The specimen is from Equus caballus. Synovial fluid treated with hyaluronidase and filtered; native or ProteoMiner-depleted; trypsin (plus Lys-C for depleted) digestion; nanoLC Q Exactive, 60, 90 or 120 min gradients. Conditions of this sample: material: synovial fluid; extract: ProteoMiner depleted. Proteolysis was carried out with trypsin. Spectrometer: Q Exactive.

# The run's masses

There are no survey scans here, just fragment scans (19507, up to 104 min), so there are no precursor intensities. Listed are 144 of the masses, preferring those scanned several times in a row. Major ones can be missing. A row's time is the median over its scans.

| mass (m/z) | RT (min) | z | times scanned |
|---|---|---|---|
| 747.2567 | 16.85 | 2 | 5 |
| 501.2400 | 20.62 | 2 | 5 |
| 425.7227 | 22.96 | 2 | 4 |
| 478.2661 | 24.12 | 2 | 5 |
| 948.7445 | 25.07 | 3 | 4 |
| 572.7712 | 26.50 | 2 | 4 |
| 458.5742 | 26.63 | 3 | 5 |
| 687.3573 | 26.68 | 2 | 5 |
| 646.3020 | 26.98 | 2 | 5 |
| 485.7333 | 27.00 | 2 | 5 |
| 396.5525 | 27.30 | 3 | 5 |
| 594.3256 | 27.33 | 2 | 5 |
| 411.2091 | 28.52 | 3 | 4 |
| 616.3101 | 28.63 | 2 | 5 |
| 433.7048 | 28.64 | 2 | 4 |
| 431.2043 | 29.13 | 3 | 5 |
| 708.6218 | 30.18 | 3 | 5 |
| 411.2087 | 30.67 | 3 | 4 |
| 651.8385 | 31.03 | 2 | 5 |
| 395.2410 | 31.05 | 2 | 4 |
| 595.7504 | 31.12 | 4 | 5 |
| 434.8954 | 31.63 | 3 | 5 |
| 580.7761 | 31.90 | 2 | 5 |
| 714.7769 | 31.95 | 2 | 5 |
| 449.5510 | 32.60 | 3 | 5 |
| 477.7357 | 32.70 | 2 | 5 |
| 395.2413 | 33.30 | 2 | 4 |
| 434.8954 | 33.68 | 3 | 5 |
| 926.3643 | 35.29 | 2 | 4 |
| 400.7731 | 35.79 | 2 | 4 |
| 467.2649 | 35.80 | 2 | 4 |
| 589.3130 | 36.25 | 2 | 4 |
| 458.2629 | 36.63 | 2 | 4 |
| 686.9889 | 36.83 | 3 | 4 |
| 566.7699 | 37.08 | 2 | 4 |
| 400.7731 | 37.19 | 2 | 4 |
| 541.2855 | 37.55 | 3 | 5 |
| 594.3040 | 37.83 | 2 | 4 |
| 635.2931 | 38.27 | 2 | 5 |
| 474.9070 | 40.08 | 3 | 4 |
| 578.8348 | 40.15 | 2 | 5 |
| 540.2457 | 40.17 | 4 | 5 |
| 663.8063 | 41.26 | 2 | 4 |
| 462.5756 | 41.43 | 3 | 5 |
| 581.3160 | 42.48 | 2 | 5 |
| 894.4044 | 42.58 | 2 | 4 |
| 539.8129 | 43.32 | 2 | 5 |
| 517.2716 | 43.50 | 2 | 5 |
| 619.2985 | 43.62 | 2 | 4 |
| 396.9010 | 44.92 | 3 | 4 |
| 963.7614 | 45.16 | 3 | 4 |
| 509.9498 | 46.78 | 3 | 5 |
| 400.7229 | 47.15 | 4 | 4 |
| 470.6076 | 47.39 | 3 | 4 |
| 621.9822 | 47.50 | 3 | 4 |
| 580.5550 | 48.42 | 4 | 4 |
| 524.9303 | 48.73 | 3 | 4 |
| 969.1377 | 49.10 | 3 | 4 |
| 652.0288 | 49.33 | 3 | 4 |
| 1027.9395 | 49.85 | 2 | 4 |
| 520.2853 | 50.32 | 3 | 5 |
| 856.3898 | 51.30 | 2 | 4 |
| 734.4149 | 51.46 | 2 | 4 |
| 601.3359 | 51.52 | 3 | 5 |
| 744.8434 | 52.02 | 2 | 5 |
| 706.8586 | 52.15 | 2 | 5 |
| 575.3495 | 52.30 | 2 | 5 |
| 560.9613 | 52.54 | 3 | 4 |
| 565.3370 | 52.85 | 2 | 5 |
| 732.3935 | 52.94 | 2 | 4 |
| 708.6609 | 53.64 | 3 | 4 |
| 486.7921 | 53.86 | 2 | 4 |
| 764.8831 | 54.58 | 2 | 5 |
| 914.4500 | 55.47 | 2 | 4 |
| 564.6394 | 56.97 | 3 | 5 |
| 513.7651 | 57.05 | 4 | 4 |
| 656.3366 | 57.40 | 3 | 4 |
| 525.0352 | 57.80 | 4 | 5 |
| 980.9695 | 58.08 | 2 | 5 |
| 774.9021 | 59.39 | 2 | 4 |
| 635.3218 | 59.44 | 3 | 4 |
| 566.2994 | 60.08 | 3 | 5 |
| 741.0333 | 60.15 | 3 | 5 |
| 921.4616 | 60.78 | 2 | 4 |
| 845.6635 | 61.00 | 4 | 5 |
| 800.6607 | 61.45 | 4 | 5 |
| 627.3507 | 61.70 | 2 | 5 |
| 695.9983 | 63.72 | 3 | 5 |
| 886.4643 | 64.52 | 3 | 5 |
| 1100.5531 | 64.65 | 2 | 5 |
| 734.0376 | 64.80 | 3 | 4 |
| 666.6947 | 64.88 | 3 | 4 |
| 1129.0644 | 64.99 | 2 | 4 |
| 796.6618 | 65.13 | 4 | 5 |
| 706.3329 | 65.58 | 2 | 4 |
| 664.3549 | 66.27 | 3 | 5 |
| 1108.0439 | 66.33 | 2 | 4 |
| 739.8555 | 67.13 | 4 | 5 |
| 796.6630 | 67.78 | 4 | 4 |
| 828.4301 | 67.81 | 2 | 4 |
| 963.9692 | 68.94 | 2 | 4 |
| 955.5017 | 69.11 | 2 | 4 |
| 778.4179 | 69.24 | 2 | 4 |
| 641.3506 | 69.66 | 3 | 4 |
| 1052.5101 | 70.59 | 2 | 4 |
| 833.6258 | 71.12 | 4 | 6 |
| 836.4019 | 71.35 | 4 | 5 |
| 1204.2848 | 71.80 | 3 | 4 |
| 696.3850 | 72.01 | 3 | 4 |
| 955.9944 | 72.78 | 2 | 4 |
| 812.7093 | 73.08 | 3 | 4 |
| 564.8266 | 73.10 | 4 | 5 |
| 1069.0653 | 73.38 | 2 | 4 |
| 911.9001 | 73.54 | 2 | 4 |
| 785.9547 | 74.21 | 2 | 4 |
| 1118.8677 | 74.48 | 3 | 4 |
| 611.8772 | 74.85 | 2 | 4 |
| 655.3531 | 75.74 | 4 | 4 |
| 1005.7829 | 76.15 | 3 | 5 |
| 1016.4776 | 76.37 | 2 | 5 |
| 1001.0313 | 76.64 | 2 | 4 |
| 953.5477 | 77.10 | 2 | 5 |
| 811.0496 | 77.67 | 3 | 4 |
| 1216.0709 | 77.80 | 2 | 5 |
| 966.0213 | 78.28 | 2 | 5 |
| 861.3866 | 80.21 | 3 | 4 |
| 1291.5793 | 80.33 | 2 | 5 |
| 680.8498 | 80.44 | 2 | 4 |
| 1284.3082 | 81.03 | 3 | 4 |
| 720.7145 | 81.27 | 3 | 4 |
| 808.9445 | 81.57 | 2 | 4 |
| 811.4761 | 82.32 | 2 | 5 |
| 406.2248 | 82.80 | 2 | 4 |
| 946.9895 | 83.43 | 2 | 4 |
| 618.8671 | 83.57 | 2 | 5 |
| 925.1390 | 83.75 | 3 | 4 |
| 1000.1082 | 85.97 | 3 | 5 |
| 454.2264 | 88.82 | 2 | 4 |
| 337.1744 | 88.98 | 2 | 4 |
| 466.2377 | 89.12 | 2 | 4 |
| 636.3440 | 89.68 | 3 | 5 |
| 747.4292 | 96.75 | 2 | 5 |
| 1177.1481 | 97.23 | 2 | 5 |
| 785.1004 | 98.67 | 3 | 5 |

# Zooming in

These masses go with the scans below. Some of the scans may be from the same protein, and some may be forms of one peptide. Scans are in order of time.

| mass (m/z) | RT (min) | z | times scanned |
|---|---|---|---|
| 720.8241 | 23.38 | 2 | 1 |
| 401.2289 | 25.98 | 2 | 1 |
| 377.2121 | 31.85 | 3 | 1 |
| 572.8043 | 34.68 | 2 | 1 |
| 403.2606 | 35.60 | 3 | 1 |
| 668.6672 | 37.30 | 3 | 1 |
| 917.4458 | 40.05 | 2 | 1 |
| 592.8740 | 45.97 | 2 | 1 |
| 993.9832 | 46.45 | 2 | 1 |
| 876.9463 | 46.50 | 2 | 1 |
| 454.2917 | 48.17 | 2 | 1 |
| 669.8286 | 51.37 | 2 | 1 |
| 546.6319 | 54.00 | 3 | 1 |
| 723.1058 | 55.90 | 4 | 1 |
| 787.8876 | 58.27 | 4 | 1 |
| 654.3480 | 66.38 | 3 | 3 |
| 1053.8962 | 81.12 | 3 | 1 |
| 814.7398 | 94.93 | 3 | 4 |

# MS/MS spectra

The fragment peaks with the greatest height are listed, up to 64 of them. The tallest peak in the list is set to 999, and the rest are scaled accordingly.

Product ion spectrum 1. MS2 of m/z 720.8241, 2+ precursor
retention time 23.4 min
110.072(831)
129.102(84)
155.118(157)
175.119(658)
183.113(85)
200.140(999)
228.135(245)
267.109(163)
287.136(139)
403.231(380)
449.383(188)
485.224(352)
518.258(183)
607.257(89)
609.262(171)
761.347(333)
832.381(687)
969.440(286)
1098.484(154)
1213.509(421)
Best candidate: NIDEHANEDVER - 0.99
From: small monomeric GTPase (RAB10, A0A3Q2H5J5)
Matched peaks:
y1 175.119
y3 403.231
y4 518.258
y6 761.347
y7 832.381
y8 969.440
y8^2 485.224
y9 1098.484
y10 1213.509
y10^2 607.257
b2 228.135
b5 609.262
y2-17 287.136
a2 200.140
int(EH) 267.109
H immonium 110.072

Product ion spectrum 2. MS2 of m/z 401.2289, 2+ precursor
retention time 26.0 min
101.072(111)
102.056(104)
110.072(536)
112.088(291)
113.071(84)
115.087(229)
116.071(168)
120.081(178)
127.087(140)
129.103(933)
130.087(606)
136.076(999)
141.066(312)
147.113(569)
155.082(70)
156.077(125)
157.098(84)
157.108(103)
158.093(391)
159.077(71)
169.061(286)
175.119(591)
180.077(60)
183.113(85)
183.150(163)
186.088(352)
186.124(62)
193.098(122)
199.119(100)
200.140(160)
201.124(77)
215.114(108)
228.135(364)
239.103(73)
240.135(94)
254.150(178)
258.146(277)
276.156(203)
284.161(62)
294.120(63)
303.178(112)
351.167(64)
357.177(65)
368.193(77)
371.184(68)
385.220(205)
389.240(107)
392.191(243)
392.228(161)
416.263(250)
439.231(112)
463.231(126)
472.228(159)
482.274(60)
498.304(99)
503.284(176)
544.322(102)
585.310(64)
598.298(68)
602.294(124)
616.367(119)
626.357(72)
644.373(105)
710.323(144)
Best candidate: ANINIEK - 0.90
From: small monomeric GTPase (RAB10, A0A3Q2H5J5)
Matched peaks:
y1 147.113
y2 276.156
y3 389.240
y4 503.284
y5 616.367
b2 186.088
y1-18 129.103
y1-17 130.087
y2-18 258.146
b2-17 169.061
a2 158.093
int(NIE) 357.177
E immonium 102.056

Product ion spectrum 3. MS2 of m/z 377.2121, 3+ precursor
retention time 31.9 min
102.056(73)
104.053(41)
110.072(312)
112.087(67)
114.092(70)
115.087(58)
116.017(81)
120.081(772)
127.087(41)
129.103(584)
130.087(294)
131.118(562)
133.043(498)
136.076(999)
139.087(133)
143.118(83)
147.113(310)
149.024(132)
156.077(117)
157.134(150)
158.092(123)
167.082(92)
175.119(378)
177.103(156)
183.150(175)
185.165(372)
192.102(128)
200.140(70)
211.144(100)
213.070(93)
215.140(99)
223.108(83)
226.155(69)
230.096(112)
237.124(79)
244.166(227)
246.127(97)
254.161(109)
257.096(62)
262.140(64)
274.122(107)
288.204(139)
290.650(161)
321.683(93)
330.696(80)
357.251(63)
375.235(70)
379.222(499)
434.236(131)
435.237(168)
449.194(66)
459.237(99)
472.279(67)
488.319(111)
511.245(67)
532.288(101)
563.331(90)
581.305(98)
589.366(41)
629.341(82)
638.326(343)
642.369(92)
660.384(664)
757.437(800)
Best candidate: VLC(cam)PPRYPK - 0.99
From: Chloride intracellular channel protein 1 (CLIC1, F6ZHQ5)
Matched peaks:
y1 147.113
y2 244.166
y4 563.331
y5 660.384
y5^2 330.696
y6 757.437
y6^2 379.222
y7^2 459.237
y1-18 129.103
y1-17 130.087
y2-18 226.155
a2 185.165
int(C(cam)PPR) 511.245
R-17 immonium 112.087
C(cam) immonium 133.043
Y immonium 136.076

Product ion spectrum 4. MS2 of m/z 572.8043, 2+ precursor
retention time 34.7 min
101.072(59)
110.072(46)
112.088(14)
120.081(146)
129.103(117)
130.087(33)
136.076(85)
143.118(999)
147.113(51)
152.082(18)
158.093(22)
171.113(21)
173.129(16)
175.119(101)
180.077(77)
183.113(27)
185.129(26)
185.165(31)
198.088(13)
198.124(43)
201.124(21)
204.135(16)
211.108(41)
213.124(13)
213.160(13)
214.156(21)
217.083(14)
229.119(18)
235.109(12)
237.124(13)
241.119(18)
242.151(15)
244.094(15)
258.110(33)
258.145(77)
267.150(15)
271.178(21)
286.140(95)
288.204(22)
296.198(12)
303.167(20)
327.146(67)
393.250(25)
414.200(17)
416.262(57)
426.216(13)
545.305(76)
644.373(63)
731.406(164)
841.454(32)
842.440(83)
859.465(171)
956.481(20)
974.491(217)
Best candidate: (cam)-IDQSVEQLR - 0.80
From: Apolipoprotein A-IV (APOA4, A0A5F5PEE6), if the peptide is right
Matched peaks:
y1 175.119
y2 288.204
y3 416.262
y4 545.305
y5 644.373
y6 731.406
y7 859.465
y8 974.491
b1 171.113
b2 286.140
b3 414.200
y1-17 158.093
y2-17 271.178
y7-18 841.454
y7-17 842.440
y8-18 956.481
a1 143.118
a2 258.145
int(VE-28) 201.124
int(VE-18) 211.108
int(QL-28) 214.156
int(VE) 229.119
int(QL) 242.151
int(DQ) 244.094
int(EQ) 258.110
Q immonium 101.072
R-17 immonium 112.088

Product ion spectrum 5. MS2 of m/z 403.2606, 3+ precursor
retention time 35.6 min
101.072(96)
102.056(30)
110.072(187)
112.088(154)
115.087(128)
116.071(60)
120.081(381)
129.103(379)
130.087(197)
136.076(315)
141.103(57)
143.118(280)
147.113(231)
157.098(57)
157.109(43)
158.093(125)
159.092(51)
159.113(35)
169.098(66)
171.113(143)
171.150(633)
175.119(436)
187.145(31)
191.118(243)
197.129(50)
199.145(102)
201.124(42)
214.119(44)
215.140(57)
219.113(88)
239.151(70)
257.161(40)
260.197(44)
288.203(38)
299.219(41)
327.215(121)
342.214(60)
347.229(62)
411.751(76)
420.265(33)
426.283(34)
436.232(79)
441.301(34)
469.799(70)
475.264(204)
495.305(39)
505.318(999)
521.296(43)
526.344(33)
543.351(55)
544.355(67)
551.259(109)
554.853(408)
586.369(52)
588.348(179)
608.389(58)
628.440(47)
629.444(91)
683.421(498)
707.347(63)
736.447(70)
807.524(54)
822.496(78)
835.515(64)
Best candidate: VVAVRPAIQVR - 0.99
From: Chondroitin sulfate proteoglycan 4 (CSPG4, F6T201)
Matched peaks:
y1 175.119
y5 586.369
y6 683.421
y6^2 342.214
y7^2 420.265
y8^2 469.799
y9^2 505.318
y10^2 554.853
b2 199.145
y1-18 157.109
y1-17 158.093
y2-17 257.161
y7-17 822.496
y7-17^2 411.751
a2 171.150
int(PA-28) 141.103
int(VA-28) 143.118
int(PA) 169.098
int(VA) 171.113
int(AVR) 327.215
int(VAVR) 426.283
Q immonium 101.072
R-17 immonium 112.088

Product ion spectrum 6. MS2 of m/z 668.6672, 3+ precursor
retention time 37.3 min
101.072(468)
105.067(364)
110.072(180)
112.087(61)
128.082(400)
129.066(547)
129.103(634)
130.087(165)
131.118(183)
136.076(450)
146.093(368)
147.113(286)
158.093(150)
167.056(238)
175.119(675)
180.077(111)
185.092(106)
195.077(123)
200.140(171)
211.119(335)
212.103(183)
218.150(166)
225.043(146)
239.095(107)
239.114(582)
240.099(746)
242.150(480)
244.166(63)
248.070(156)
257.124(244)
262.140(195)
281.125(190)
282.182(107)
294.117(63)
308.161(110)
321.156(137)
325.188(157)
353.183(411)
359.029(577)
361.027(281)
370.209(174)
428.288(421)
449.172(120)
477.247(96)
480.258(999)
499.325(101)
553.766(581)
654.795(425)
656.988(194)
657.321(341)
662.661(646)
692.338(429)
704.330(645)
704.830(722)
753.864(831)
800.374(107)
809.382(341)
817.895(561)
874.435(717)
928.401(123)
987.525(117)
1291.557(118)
Best candidate: QQLQVVSDREEPDAAYR - 0.99
From: Chondroitin sulfate proteoglycan 4 (CSPG4, F6T201)
Matched peaks:
y1 175.119
y4 480.258
y6 692.338
y9^2 553.766
y11^2 654.795
y12^2 704.330
y13^2 753.864
y14^2 817.895
y15^2 874.435
b2 257.124
b3 370.209
y1-17 158.093
y2-17 321.156
y11-17 1291.557
y14-17^2 809.382
b2-18 239.114
b2-17 240.099
b3-17 353.183
a1 101.072
parent-18^3 662.661
int(QL) 242.150
R-17 immonium 112.087
Y immonium 136.076
y12^2 13C 704.830

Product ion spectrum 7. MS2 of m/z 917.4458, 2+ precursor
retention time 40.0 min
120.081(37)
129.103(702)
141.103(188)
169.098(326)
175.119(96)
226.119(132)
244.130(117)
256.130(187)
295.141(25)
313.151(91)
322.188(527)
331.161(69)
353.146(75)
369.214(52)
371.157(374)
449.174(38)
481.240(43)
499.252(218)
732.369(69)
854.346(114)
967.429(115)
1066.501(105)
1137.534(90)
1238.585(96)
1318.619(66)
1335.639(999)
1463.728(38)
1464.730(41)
Best candidate: not identified

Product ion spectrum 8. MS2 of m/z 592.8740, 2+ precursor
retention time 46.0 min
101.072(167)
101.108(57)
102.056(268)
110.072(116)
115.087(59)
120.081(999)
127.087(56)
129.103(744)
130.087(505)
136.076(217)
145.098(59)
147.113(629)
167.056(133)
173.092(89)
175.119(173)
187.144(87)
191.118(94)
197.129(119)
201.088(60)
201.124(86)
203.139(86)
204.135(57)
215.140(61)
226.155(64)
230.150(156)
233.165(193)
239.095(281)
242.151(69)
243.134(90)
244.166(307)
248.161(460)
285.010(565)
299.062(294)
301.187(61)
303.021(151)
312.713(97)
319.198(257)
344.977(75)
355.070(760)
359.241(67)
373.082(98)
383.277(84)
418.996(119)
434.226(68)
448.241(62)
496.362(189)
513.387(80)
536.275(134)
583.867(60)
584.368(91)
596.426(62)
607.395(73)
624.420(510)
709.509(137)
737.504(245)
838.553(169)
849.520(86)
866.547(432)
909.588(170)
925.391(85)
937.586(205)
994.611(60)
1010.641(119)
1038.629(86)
Best candidate: RLLLQLEATK - 0.99
From: Dynactin subunit 2 (DCTN2, A0A9L0T5N9)
Matched peaks:
y1 147.113
y2 248.161
y3 319.198
y4 448.241
b3 383.277
b4 496.362
b5 624.420
b5^2 312.713
b6 737.504
b7 866.547
b8 937.586
b9 1038.629
y1-18 129.103
y1-17 130.087
y2-18 230.150
y3-18 301.187
b5-17 607.395
b7-17 849.520
a5 596.426
a6 709.509
a7 838.553
a8 909.588
a9 1010.641
parent-18^2 583.867
Q immonium 101.072
K immonium 101.108
E immonium 102.056

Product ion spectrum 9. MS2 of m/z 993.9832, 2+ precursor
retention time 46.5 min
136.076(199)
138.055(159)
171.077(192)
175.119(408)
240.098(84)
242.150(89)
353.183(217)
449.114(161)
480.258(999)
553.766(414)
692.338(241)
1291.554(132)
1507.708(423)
Against scan 6, the neutral mass is about 17.03 Da lighter. Shared peaks include that scan's y1, y4, y6 and y9^2. Moved by the same mass: that scan's b2 to 240.098, b3 to 353.183.
Best candidate: (pyro)-QQLQVVSDREEPDAAYR - 0.90
From: Chondroitin sulfate proteoglycan 4 (CSPG4, F6T201)
Matched peaks:
y1 175.119
y4 480.258
y6 692.338
y9^2 553.766
b2 240.098
b3 353.183
b13 1507.708
y11-17 1291.554
int(QL) 242.150
Y immonium 136.076

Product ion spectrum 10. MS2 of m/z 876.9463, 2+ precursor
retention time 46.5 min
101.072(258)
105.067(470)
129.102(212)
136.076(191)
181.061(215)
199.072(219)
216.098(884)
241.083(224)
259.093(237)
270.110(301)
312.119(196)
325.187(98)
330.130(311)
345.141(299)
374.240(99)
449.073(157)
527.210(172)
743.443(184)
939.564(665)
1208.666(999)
Best candidate: SQEEAPGDPVQQLNLK - 0.90
From: FERM domain containing kindlin 3 (FERMT3, A0A5F5PTW4)
Matched peaks:
y3 374.240
y6 743.443
y8 939.564
y11 1208.666
b2 216.098
b3 345.141
y1-18 129.102
b2-17 199.072
b5-18 527.210
int(EE-18) 241.083
int(EE) 259.093
int(PGD) 270.110
int(EEA-18) 312.119
int(PVQ) 325.187
int(EEA) 330.130
Q immonium 101.072

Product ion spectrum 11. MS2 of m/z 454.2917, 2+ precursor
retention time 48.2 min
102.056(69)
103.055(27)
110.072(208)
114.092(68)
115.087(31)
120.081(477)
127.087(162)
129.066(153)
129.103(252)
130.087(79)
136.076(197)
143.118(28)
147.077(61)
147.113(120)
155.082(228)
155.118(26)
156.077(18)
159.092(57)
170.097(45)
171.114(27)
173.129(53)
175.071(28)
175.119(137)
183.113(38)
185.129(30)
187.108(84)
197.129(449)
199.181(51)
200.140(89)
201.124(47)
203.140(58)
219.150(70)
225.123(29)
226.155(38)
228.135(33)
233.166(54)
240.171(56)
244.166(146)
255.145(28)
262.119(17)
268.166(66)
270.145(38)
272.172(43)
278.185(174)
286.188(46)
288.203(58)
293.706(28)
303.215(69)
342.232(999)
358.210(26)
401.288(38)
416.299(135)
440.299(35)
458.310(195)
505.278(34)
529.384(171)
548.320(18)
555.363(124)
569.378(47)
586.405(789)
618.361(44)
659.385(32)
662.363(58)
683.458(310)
Best candidate: (pyro)-QIPGLIRK - 0.99
From: Extracellular matrix protein 1 (ECM1, F6QYS3)
Matched peaks:
y1 147.113
y2 303.215
y3 416.299
y4 529.384
y5 586.405
y5^2 293.706
y6 683.458
y6^2 342.232
b2 225.123
y1-18 129.103
y1-17 130.087
y2-17 286.188
y5-17 569.378
a2 197.129
int(PG-28) 127.087
int(GL-28) 143.118
int(PG) 155.082
int(GL) 171.114
int(IPG) 268.166
int(GLIR) 440.299

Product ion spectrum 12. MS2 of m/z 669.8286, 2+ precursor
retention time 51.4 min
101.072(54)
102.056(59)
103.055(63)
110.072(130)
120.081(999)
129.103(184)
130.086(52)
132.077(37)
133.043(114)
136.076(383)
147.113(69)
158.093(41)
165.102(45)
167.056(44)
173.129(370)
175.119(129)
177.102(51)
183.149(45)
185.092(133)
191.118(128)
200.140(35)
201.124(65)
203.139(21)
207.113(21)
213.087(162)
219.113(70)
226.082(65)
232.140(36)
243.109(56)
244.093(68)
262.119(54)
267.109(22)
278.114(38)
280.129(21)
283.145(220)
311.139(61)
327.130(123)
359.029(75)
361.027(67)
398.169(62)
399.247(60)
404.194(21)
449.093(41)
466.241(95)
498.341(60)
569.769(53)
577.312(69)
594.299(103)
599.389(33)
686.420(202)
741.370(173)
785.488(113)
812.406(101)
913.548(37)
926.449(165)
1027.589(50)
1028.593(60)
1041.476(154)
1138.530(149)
Best candidate: SIPDNAFQSFGR - 0.99
From: Chondroadherin (CHAD, A0A9L0TS53)
Matched peaks:
y1 175.119
y2 232.140
y4 466.241
y5 594.299
y6 741.370
y7 812.406
y8 926.449
y9 1041.476
y10 1138.530
y10^2 569.769
b2 201.124
y1-17 158.093
a2 173.129
int(PD-28) 185.092
int(AF-28) 191.118
int(PD) 213.087
int(AF) 219.113
int(PDN) 327.130
int(PDNA) 398.169
Q immonium 101.072
F immonium 120.081
Probably mixed in: FYNQVSTPLLR, 2+, precursor 669.37. Ions: b2 311.139, y4 498.341, y5 599.389, y6 686.420, y7 785.488, y8 913.548, y9 1027.589

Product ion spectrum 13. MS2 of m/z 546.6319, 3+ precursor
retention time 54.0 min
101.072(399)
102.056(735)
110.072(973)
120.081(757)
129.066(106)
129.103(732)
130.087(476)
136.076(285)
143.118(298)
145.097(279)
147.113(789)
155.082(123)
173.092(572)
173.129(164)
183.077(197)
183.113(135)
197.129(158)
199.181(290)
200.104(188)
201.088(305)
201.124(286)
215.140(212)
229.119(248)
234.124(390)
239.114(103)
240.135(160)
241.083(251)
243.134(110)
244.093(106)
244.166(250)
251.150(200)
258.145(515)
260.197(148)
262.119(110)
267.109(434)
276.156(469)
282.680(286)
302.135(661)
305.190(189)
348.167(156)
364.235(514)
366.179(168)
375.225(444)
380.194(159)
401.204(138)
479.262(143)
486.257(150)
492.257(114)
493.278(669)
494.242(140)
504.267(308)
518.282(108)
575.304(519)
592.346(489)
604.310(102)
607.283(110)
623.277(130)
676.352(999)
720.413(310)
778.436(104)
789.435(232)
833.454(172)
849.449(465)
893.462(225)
Best candidate: LLHEVQELTAEVEK - 0.98
From: Dynactin subunit 2 (DCTN2, A0A9L0T5N9)
Matched peaks:
y1 147.113
y2 276.156
y3 375.225
y4 504.267
y5 575.304
y6 676.352
y7 789.435
b3 364.235
b4 493.278
b5 592.346
b7 849.449
y1-18 129.103
y1-17 130.087
y2-18 258.145
y4-18 486.257
a2 199.181
int(TA-28) 145.097
int(TA-18) 155.082
int(TA) 173.092
int(AE-18) 183.077
int(LT-18) 197.129
int(AE) 201.088
int(EV-28) 201.124
int(LT) 215.140
int(EV) 229.119
int(HE-28) 239.114
int(EL) 243.134
int(LH) 251.150
int(HE) 267.109
int(TAE) 302.135
int(HEV-18) 348.167
int(HEV) 366.179
int(LHE) 380.194
int(TAEV) 401.204
int(LHEV) 479.262
Q immonium 101.072
E immonium 102.056
H immonium 110.072

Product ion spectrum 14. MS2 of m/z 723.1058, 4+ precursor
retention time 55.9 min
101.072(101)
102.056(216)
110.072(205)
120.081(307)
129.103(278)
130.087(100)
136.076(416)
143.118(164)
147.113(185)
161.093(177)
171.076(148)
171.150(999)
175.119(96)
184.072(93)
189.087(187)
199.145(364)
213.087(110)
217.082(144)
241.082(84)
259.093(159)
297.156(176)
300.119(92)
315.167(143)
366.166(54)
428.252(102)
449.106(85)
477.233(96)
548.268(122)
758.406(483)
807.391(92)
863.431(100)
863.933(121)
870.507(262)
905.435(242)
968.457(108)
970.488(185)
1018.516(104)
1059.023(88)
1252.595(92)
Best candidate: VVTSEEEYNLLSDRHFPDPIASNEK - 0.90
From: Niban apoptosis regulator 1 (NIBAN1, A0A9L0THA7)
Matched peaks:
y1 147.113
y4 477.233
y5 548.268
y7 758.406
y9 970.488
y15^2 863.431
b2 199.145
y1-18 129.103
y1-17 130.087
a2 171.150
int(TS-28) 161.093
int(TS-18) 171.076
int(TS) 189.087
int(PD) 213.087
int(SE) 217.082
int(EE-18) 241.082
int(EE) 259.093
int(NLLS) 428.252
E immonium 102.056
H immonium 110.072
F immonium 120.081
Y immonium 136.076
y15^2 13C 863.933

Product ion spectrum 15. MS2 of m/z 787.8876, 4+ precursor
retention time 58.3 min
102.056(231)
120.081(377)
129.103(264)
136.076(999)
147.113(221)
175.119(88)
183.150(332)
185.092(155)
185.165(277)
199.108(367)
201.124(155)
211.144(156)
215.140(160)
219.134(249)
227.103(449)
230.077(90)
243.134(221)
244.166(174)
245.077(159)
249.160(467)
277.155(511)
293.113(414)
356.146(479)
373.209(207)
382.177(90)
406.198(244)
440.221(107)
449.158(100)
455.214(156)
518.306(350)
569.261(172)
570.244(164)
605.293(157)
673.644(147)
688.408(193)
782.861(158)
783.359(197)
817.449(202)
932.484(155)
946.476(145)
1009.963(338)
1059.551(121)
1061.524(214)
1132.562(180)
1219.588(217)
Best candidate: VLDNYLTTPLPEEVDETSAEDEGISQRK - 0.90
From: Chloride intracellular channel protein 1 (CLIC1, F6ZHQ5)
Matched peaks:
y1 147.113
y4 518.306
y6 688.408
y7 817.449
y8 932.484
y9 1061.524
y10 1132.562
y11 1219.588
y14^2 782.861
y18^2 1009.963
y18^3 673.644
b5 605.293
y1-18 129.103
a2 185.165
int(PEE) 356.146
int(PEEV) 455.214
int(PEEVD) 570.244
E immonium 102.056
Y immonium 136.076
y14^2 13C 783.359

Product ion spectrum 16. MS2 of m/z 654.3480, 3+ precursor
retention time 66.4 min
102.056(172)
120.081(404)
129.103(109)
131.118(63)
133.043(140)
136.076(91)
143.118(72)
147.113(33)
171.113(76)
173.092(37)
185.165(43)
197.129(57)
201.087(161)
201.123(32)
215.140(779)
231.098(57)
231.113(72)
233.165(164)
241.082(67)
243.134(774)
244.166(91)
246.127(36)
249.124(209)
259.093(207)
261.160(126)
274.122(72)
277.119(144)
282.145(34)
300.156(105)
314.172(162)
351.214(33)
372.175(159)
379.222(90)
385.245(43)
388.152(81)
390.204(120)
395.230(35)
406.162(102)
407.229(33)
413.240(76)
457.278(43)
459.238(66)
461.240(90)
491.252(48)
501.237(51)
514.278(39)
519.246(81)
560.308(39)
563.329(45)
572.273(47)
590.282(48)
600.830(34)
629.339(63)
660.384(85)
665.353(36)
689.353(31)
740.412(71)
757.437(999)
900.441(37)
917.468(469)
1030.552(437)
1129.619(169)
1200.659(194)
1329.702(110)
Compared with scan 3, the neutral mass is about 831.41 Da heavier. The peaks in common include scan 3's y1, y2, y4, y5, y6, y6^2 and y7^2.
Best candidate: IEEFLEAVLC(cam)PPRYPK - 0.99
From: Chloride intracellular channel protein 1 (CLIC1, F6ZHQ5)
Matched peaks:
y1 147.113
y2 244.166
y3 407.229
y4 563.329
y5 660.384
y6 757.437
y6^2 379.222
y7 917.468
y7^2 459.238
y8 1030.552
y9 1129.619
y10 1200.659
y10^2 600.830
y11 1329.702
y11^2 665.353
b2 243.134
b3 372.175
b4 519.246
y1-18 129.103
y3-17 390.204
y6-17 740.412
y7-17 900.441
b4-18 501.237
a2 215.140
a4 491.252
int(AV-28) 143.118
int(AV) 171.113
int(EA-28) 173.092
int(EA) 201.087
int(EE-28) 231.098
int(FL-28) 233.165
int(EE-18) 241.082
int(LC(cam)-28) 246.127
int(EF-28) 249.124
int(EE) 259.093
int(FL) 261.160
int(LC(cam)) 274.122
int(EF) 277.119
int(EAV-18) 282.145
int(EAV) 300.156
int(LEA) 314.172
int(PPR) 351.214
int(EEF-18) 388.152
int(EEF) 406.162
int(LEAV) 413.240
int(FLEA) 461.240
int(PPRY) 514.278
E immonium 102.056
F immonium 120.081
C(cam) immonium 133.043
Y immonium 136.076

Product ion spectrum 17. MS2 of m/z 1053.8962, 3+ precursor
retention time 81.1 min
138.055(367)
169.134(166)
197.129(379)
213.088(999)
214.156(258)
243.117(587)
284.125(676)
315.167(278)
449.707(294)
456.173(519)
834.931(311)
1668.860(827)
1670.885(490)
Best candidate: GDPDAPVLTNVLLSVPEGGEGILSADHLFVK - 0.60
From: Chondroitin sulfate proteoglycan 4 (CSPG4, F6T201), if the peptide is right
Matched peaks:
y3^2 197.129
y16 1668.860
y16^2 834.931
b5 456.173
int(PDA) 284.125
int(TNV) 315.167

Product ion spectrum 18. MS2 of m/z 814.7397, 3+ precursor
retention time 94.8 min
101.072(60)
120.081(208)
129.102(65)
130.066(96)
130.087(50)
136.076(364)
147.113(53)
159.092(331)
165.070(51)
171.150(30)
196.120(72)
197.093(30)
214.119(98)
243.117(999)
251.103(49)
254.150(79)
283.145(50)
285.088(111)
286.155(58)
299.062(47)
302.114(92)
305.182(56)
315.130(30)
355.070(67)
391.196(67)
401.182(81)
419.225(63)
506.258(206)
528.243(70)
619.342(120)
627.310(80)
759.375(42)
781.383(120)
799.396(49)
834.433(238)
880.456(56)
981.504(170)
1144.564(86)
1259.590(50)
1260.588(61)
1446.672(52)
Best candidate: VNADQVATVVWDYFSQLSNSAK - 0.99
From: Apolipoprotein A-IV (APOA4, A0A5F5PEE6)
Matched peaks:
y1 147.113
y3 305.182
y4 419.225
y5 506.258
y6 619.342
y8 834.433
y9 981.504
y10 1144.564
y11 1259.590
b2 214.119
b5 528.243
b6 627.310
b8 799.396
y1-18 129.102
y1-17 130.087
b2-17 197.093
b8-18 781.383
b9-18 880.456
int(VW) 286.155
int(WD) 302.114
int(ADQ) 315.130
int(VWD) 401.182
Q immonium 101.072
F immonium 120.081
Y immonium 136.076
W immonium 159.092
y11 13C 1260.588

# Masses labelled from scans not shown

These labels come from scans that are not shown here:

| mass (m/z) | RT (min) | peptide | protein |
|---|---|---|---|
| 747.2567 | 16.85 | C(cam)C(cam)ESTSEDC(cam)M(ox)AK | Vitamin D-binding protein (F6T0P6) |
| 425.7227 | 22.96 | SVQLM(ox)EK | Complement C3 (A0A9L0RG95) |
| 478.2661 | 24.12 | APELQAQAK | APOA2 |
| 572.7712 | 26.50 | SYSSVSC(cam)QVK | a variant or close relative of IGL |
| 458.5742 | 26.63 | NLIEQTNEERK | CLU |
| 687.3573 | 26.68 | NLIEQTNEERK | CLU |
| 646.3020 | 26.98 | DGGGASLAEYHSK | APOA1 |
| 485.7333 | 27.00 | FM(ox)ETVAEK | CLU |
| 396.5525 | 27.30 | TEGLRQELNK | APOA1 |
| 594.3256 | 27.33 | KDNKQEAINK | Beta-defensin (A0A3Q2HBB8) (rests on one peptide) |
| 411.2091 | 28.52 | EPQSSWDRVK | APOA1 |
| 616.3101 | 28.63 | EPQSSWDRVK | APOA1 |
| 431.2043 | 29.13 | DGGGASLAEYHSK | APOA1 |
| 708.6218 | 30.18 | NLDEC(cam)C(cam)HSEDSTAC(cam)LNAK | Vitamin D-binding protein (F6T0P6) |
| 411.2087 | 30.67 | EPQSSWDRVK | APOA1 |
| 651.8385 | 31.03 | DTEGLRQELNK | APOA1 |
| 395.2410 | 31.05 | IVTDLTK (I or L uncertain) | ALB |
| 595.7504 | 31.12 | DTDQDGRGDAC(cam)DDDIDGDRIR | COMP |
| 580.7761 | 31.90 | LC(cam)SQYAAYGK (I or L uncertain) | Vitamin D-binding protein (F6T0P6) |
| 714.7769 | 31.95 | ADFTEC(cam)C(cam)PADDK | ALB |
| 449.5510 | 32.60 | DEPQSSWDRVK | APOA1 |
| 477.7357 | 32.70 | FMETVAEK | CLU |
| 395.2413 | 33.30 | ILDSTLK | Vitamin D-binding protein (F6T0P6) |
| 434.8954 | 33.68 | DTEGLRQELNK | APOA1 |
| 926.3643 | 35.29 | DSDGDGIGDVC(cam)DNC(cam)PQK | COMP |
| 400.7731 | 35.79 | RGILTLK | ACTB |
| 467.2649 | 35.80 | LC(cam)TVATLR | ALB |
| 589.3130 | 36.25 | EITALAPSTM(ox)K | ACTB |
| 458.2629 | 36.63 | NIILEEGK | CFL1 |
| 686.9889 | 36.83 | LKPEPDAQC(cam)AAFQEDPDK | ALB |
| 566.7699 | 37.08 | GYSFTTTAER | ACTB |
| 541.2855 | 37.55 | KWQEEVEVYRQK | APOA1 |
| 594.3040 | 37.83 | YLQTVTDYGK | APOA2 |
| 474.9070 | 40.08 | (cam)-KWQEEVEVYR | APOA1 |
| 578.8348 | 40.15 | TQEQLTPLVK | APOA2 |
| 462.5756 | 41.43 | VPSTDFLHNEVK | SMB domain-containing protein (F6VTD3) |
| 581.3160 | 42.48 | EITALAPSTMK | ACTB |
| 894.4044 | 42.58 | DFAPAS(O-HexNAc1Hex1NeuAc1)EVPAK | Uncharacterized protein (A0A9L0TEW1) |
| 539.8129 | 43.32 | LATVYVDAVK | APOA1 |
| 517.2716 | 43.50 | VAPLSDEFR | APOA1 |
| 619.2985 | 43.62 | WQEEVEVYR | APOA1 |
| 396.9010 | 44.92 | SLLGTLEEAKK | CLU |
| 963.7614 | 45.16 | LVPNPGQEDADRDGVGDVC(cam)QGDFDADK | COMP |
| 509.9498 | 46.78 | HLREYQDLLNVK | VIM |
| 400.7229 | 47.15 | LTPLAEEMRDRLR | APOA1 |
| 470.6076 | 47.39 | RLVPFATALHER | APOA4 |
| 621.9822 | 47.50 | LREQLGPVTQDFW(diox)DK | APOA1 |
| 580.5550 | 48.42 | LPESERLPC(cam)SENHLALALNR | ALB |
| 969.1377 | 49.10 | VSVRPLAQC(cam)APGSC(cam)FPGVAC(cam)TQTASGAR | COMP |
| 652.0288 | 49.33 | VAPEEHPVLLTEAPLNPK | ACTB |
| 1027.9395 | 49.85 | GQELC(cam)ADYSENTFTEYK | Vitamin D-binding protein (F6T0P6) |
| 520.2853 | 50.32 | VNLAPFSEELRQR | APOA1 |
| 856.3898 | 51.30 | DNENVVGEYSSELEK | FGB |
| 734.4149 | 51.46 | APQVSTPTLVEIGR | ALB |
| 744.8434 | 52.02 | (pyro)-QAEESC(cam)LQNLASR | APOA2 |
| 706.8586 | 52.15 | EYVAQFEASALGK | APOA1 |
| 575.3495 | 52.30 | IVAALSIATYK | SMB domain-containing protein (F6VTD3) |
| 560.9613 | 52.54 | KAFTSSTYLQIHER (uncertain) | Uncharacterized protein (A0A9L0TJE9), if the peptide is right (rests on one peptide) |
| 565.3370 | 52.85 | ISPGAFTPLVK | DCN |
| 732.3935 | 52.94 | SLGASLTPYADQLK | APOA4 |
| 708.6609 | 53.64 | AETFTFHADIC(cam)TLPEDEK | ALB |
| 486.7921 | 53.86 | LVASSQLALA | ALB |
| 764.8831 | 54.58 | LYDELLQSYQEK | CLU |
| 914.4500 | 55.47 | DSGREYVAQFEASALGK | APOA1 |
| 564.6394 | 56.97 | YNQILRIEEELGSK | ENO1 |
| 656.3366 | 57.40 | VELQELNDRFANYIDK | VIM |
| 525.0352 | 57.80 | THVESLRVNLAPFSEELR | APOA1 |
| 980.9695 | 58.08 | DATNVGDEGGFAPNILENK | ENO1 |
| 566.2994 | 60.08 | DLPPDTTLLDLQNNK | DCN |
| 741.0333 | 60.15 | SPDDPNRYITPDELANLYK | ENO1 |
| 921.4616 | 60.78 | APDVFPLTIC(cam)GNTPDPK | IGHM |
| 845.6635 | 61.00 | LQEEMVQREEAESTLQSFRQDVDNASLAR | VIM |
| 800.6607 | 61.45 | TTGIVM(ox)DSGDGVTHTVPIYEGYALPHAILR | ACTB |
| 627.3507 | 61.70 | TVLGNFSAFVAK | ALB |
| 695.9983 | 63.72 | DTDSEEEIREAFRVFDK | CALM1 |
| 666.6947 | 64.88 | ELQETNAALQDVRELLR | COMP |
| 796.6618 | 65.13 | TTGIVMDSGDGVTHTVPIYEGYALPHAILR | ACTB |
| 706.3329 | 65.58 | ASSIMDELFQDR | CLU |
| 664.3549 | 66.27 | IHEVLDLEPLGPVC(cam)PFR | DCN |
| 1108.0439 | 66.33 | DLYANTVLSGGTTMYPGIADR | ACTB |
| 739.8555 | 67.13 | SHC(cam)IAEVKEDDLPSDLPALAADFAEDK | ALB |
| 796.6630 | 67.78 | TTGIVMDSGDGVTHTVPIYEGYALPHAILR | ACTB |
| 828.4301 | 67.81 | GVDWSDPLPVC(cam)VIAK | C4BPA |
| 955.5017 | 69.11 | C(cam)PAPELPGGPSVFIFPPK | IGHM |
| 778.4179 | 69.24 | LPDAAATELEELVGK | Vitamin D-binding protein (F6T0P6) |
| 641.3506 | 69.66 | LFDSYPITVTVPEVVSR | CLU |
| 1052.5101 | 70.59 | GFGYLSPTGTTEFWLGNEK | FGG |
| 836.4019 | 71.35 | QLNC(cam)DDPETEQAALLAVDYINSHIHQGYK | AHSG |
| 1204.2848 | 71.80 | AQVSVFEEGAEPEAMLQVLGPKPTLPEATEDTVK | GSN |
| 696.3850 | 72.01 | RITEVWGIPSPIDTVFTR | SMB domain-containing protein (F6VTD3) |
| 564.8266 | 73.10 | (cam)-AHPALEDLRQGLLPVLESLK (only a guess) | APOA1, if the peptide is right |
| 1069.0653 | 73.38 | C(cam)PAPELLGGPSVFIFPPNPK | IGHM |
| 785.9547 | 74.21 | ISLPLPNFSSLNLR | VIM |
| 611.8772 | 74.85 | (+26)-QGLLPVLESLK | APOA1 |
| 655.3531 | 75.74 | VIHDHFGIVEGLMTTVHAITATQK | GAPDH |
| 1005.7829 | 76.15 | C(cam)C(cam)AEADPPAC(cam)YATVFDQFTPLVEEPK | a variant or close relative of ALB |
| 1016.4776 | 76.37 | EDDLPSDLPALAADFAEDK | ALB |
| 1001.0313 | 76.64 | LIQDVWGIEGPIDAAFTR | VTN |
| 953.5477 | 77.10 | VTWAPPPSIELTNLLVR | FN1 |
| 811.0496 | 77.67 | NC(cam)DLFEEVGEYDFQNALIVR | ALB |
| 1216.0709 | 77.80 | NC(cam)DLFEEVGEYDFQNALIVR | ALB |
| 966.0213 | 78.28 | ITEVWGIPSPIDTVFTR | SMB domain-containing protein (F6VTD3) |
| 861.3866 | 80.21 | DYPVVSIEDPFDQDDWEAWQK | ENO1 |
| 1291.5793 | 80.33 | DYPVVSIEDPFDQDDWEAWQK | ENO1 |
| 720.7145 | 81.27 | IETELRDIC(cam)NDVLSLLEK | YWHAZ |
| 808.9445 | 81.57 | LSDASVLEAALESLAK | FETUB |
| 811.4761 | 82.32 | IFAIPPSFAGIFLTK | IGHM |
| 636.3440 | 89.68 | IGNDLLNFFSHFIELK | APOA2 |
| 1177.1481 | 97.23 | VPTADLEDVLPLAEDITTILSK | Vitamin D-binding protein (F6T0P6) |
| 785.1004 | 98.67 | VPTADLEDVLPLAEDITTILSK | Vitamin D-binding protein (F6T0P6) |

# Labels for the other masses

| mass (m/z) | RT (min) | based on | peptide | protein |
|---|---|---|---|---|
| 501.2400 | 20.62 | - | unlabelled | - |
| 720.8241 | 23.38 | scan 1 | NIDEHANEDVER | RAB10 |
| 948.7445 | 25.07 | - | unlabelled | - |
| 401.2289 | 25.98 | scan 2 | ANINIEK | RAB10 |
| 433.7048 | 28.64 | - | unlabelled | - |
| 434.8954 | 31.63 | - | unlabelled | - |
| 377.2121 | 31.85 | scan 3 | VLC(cam)PPRYPK | CLIC1 |
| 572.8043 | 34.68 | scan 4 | (cam)-IDQSVEQLR (uncertain) | APOA4, if the peptide is right |
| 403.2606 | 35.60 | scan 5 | VVAVRPAIQVR | CSPG4 |
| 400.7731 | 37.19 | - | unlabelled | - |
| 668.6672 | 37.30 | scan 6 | QQLQVVSDREEPDAAYR | CSPG4 |
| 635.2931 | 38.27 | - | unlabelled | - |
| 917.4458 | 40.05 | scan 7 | unlabelled | - |
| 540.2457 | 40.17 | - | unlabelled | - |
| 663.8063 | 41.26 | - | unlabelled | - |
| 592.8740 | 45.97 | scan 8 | RLLLQLEATK | DCTN2 |
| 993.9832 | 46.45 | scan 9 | (pyro)-QQLQVVSDREEPDAAYR | CSPG4 |
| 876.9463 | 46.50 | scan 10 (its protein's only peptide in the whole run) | SQEEAPGDPVQQLNLK | FERMT3 (rests on one peptide) |
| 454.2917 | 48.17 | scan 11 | (pyro)-QIPGLIRK | ECM1 |
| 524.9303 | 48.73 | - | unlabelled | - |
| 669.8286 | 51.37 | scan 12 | SIPDNAFQSFGR | CHAD |
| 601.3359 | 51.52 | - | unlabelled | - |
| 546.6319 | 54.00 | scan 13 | LLHEVQELTAEVEK | DCTN2 |
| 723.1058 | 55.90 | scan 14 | VVTSEEEYNLLSDRHFPDPIASNEK | NIBAN1 |
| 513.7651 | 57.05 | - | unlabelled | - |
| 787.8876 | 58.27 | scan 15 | VLDNYLTTPLPEEVDETSAEDEGISQRK | CLIC1 |
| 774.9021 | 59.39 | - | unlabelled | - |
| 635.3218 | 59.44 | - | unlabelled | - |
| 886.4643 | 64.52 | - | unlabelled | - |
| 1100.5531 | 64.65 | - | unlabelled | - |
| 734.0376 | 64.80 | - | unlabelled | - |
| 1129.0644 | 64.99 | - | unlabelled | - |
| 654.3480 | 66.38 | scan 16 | IEEFLEAVLC(cam)PPRYPK | CLIC1 |
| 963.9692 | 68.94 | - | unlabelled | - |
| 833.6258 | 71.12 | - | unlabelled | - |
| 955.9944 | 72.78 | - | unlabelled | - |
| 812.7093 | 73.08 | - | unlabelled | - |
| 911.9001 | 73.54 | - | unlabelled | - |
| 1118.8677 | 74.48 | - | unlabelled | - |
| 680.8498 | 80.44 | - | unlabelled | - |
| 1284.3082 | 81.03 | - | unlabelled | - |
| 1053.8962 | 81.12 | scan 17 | GDPDAPVLTNVLLSVPEGGEGILSADHLFVK (uncertain) | CSPG4, if the peptide is right |
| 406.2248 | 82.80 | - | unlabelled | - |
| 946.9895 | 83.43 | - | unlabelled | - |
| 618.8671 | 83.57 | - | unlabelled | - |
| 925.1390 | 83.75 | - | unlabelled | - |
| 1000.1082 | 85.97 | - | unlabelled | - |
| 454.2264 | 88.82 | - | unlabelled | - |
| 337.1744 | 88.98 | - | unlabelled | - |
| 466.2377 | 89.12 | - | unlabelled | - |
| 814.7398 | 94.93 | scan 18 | VNADQVATVVWDYFSQLSNSAK | APOA4 |
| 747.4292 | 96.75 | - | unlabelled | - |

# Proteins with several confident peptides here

- Scans 1 and 2: 2 peptides of small monomeric GTPase (RAB10, A0A3Q2H5J5). These scans cover residues 106-117 and 155-161 of its 200 residues.
- Scans 3, 15 and 16: 3 peptides of Chloride intracellular channel protein 1 (CLIC1, F6ZHQ5). These scans cover residues 80-95 and 139-166 of its 253 residues.
- Scans 5, 6 and 9: 2 peptides of Chondroitin sulfate proteoglycan 4 (CSPG4, F6T201). These scans cover residues 661-671 and 1969-1985 of its 2326 residues. Scan 17 may belong here too.
- Scans 8 and 13: 2 peptides of Dynactin subunit 2 (DCTN2, A0A9L0T5N9). These scans cover residues 106-119 and 176-185 of its 422 residues.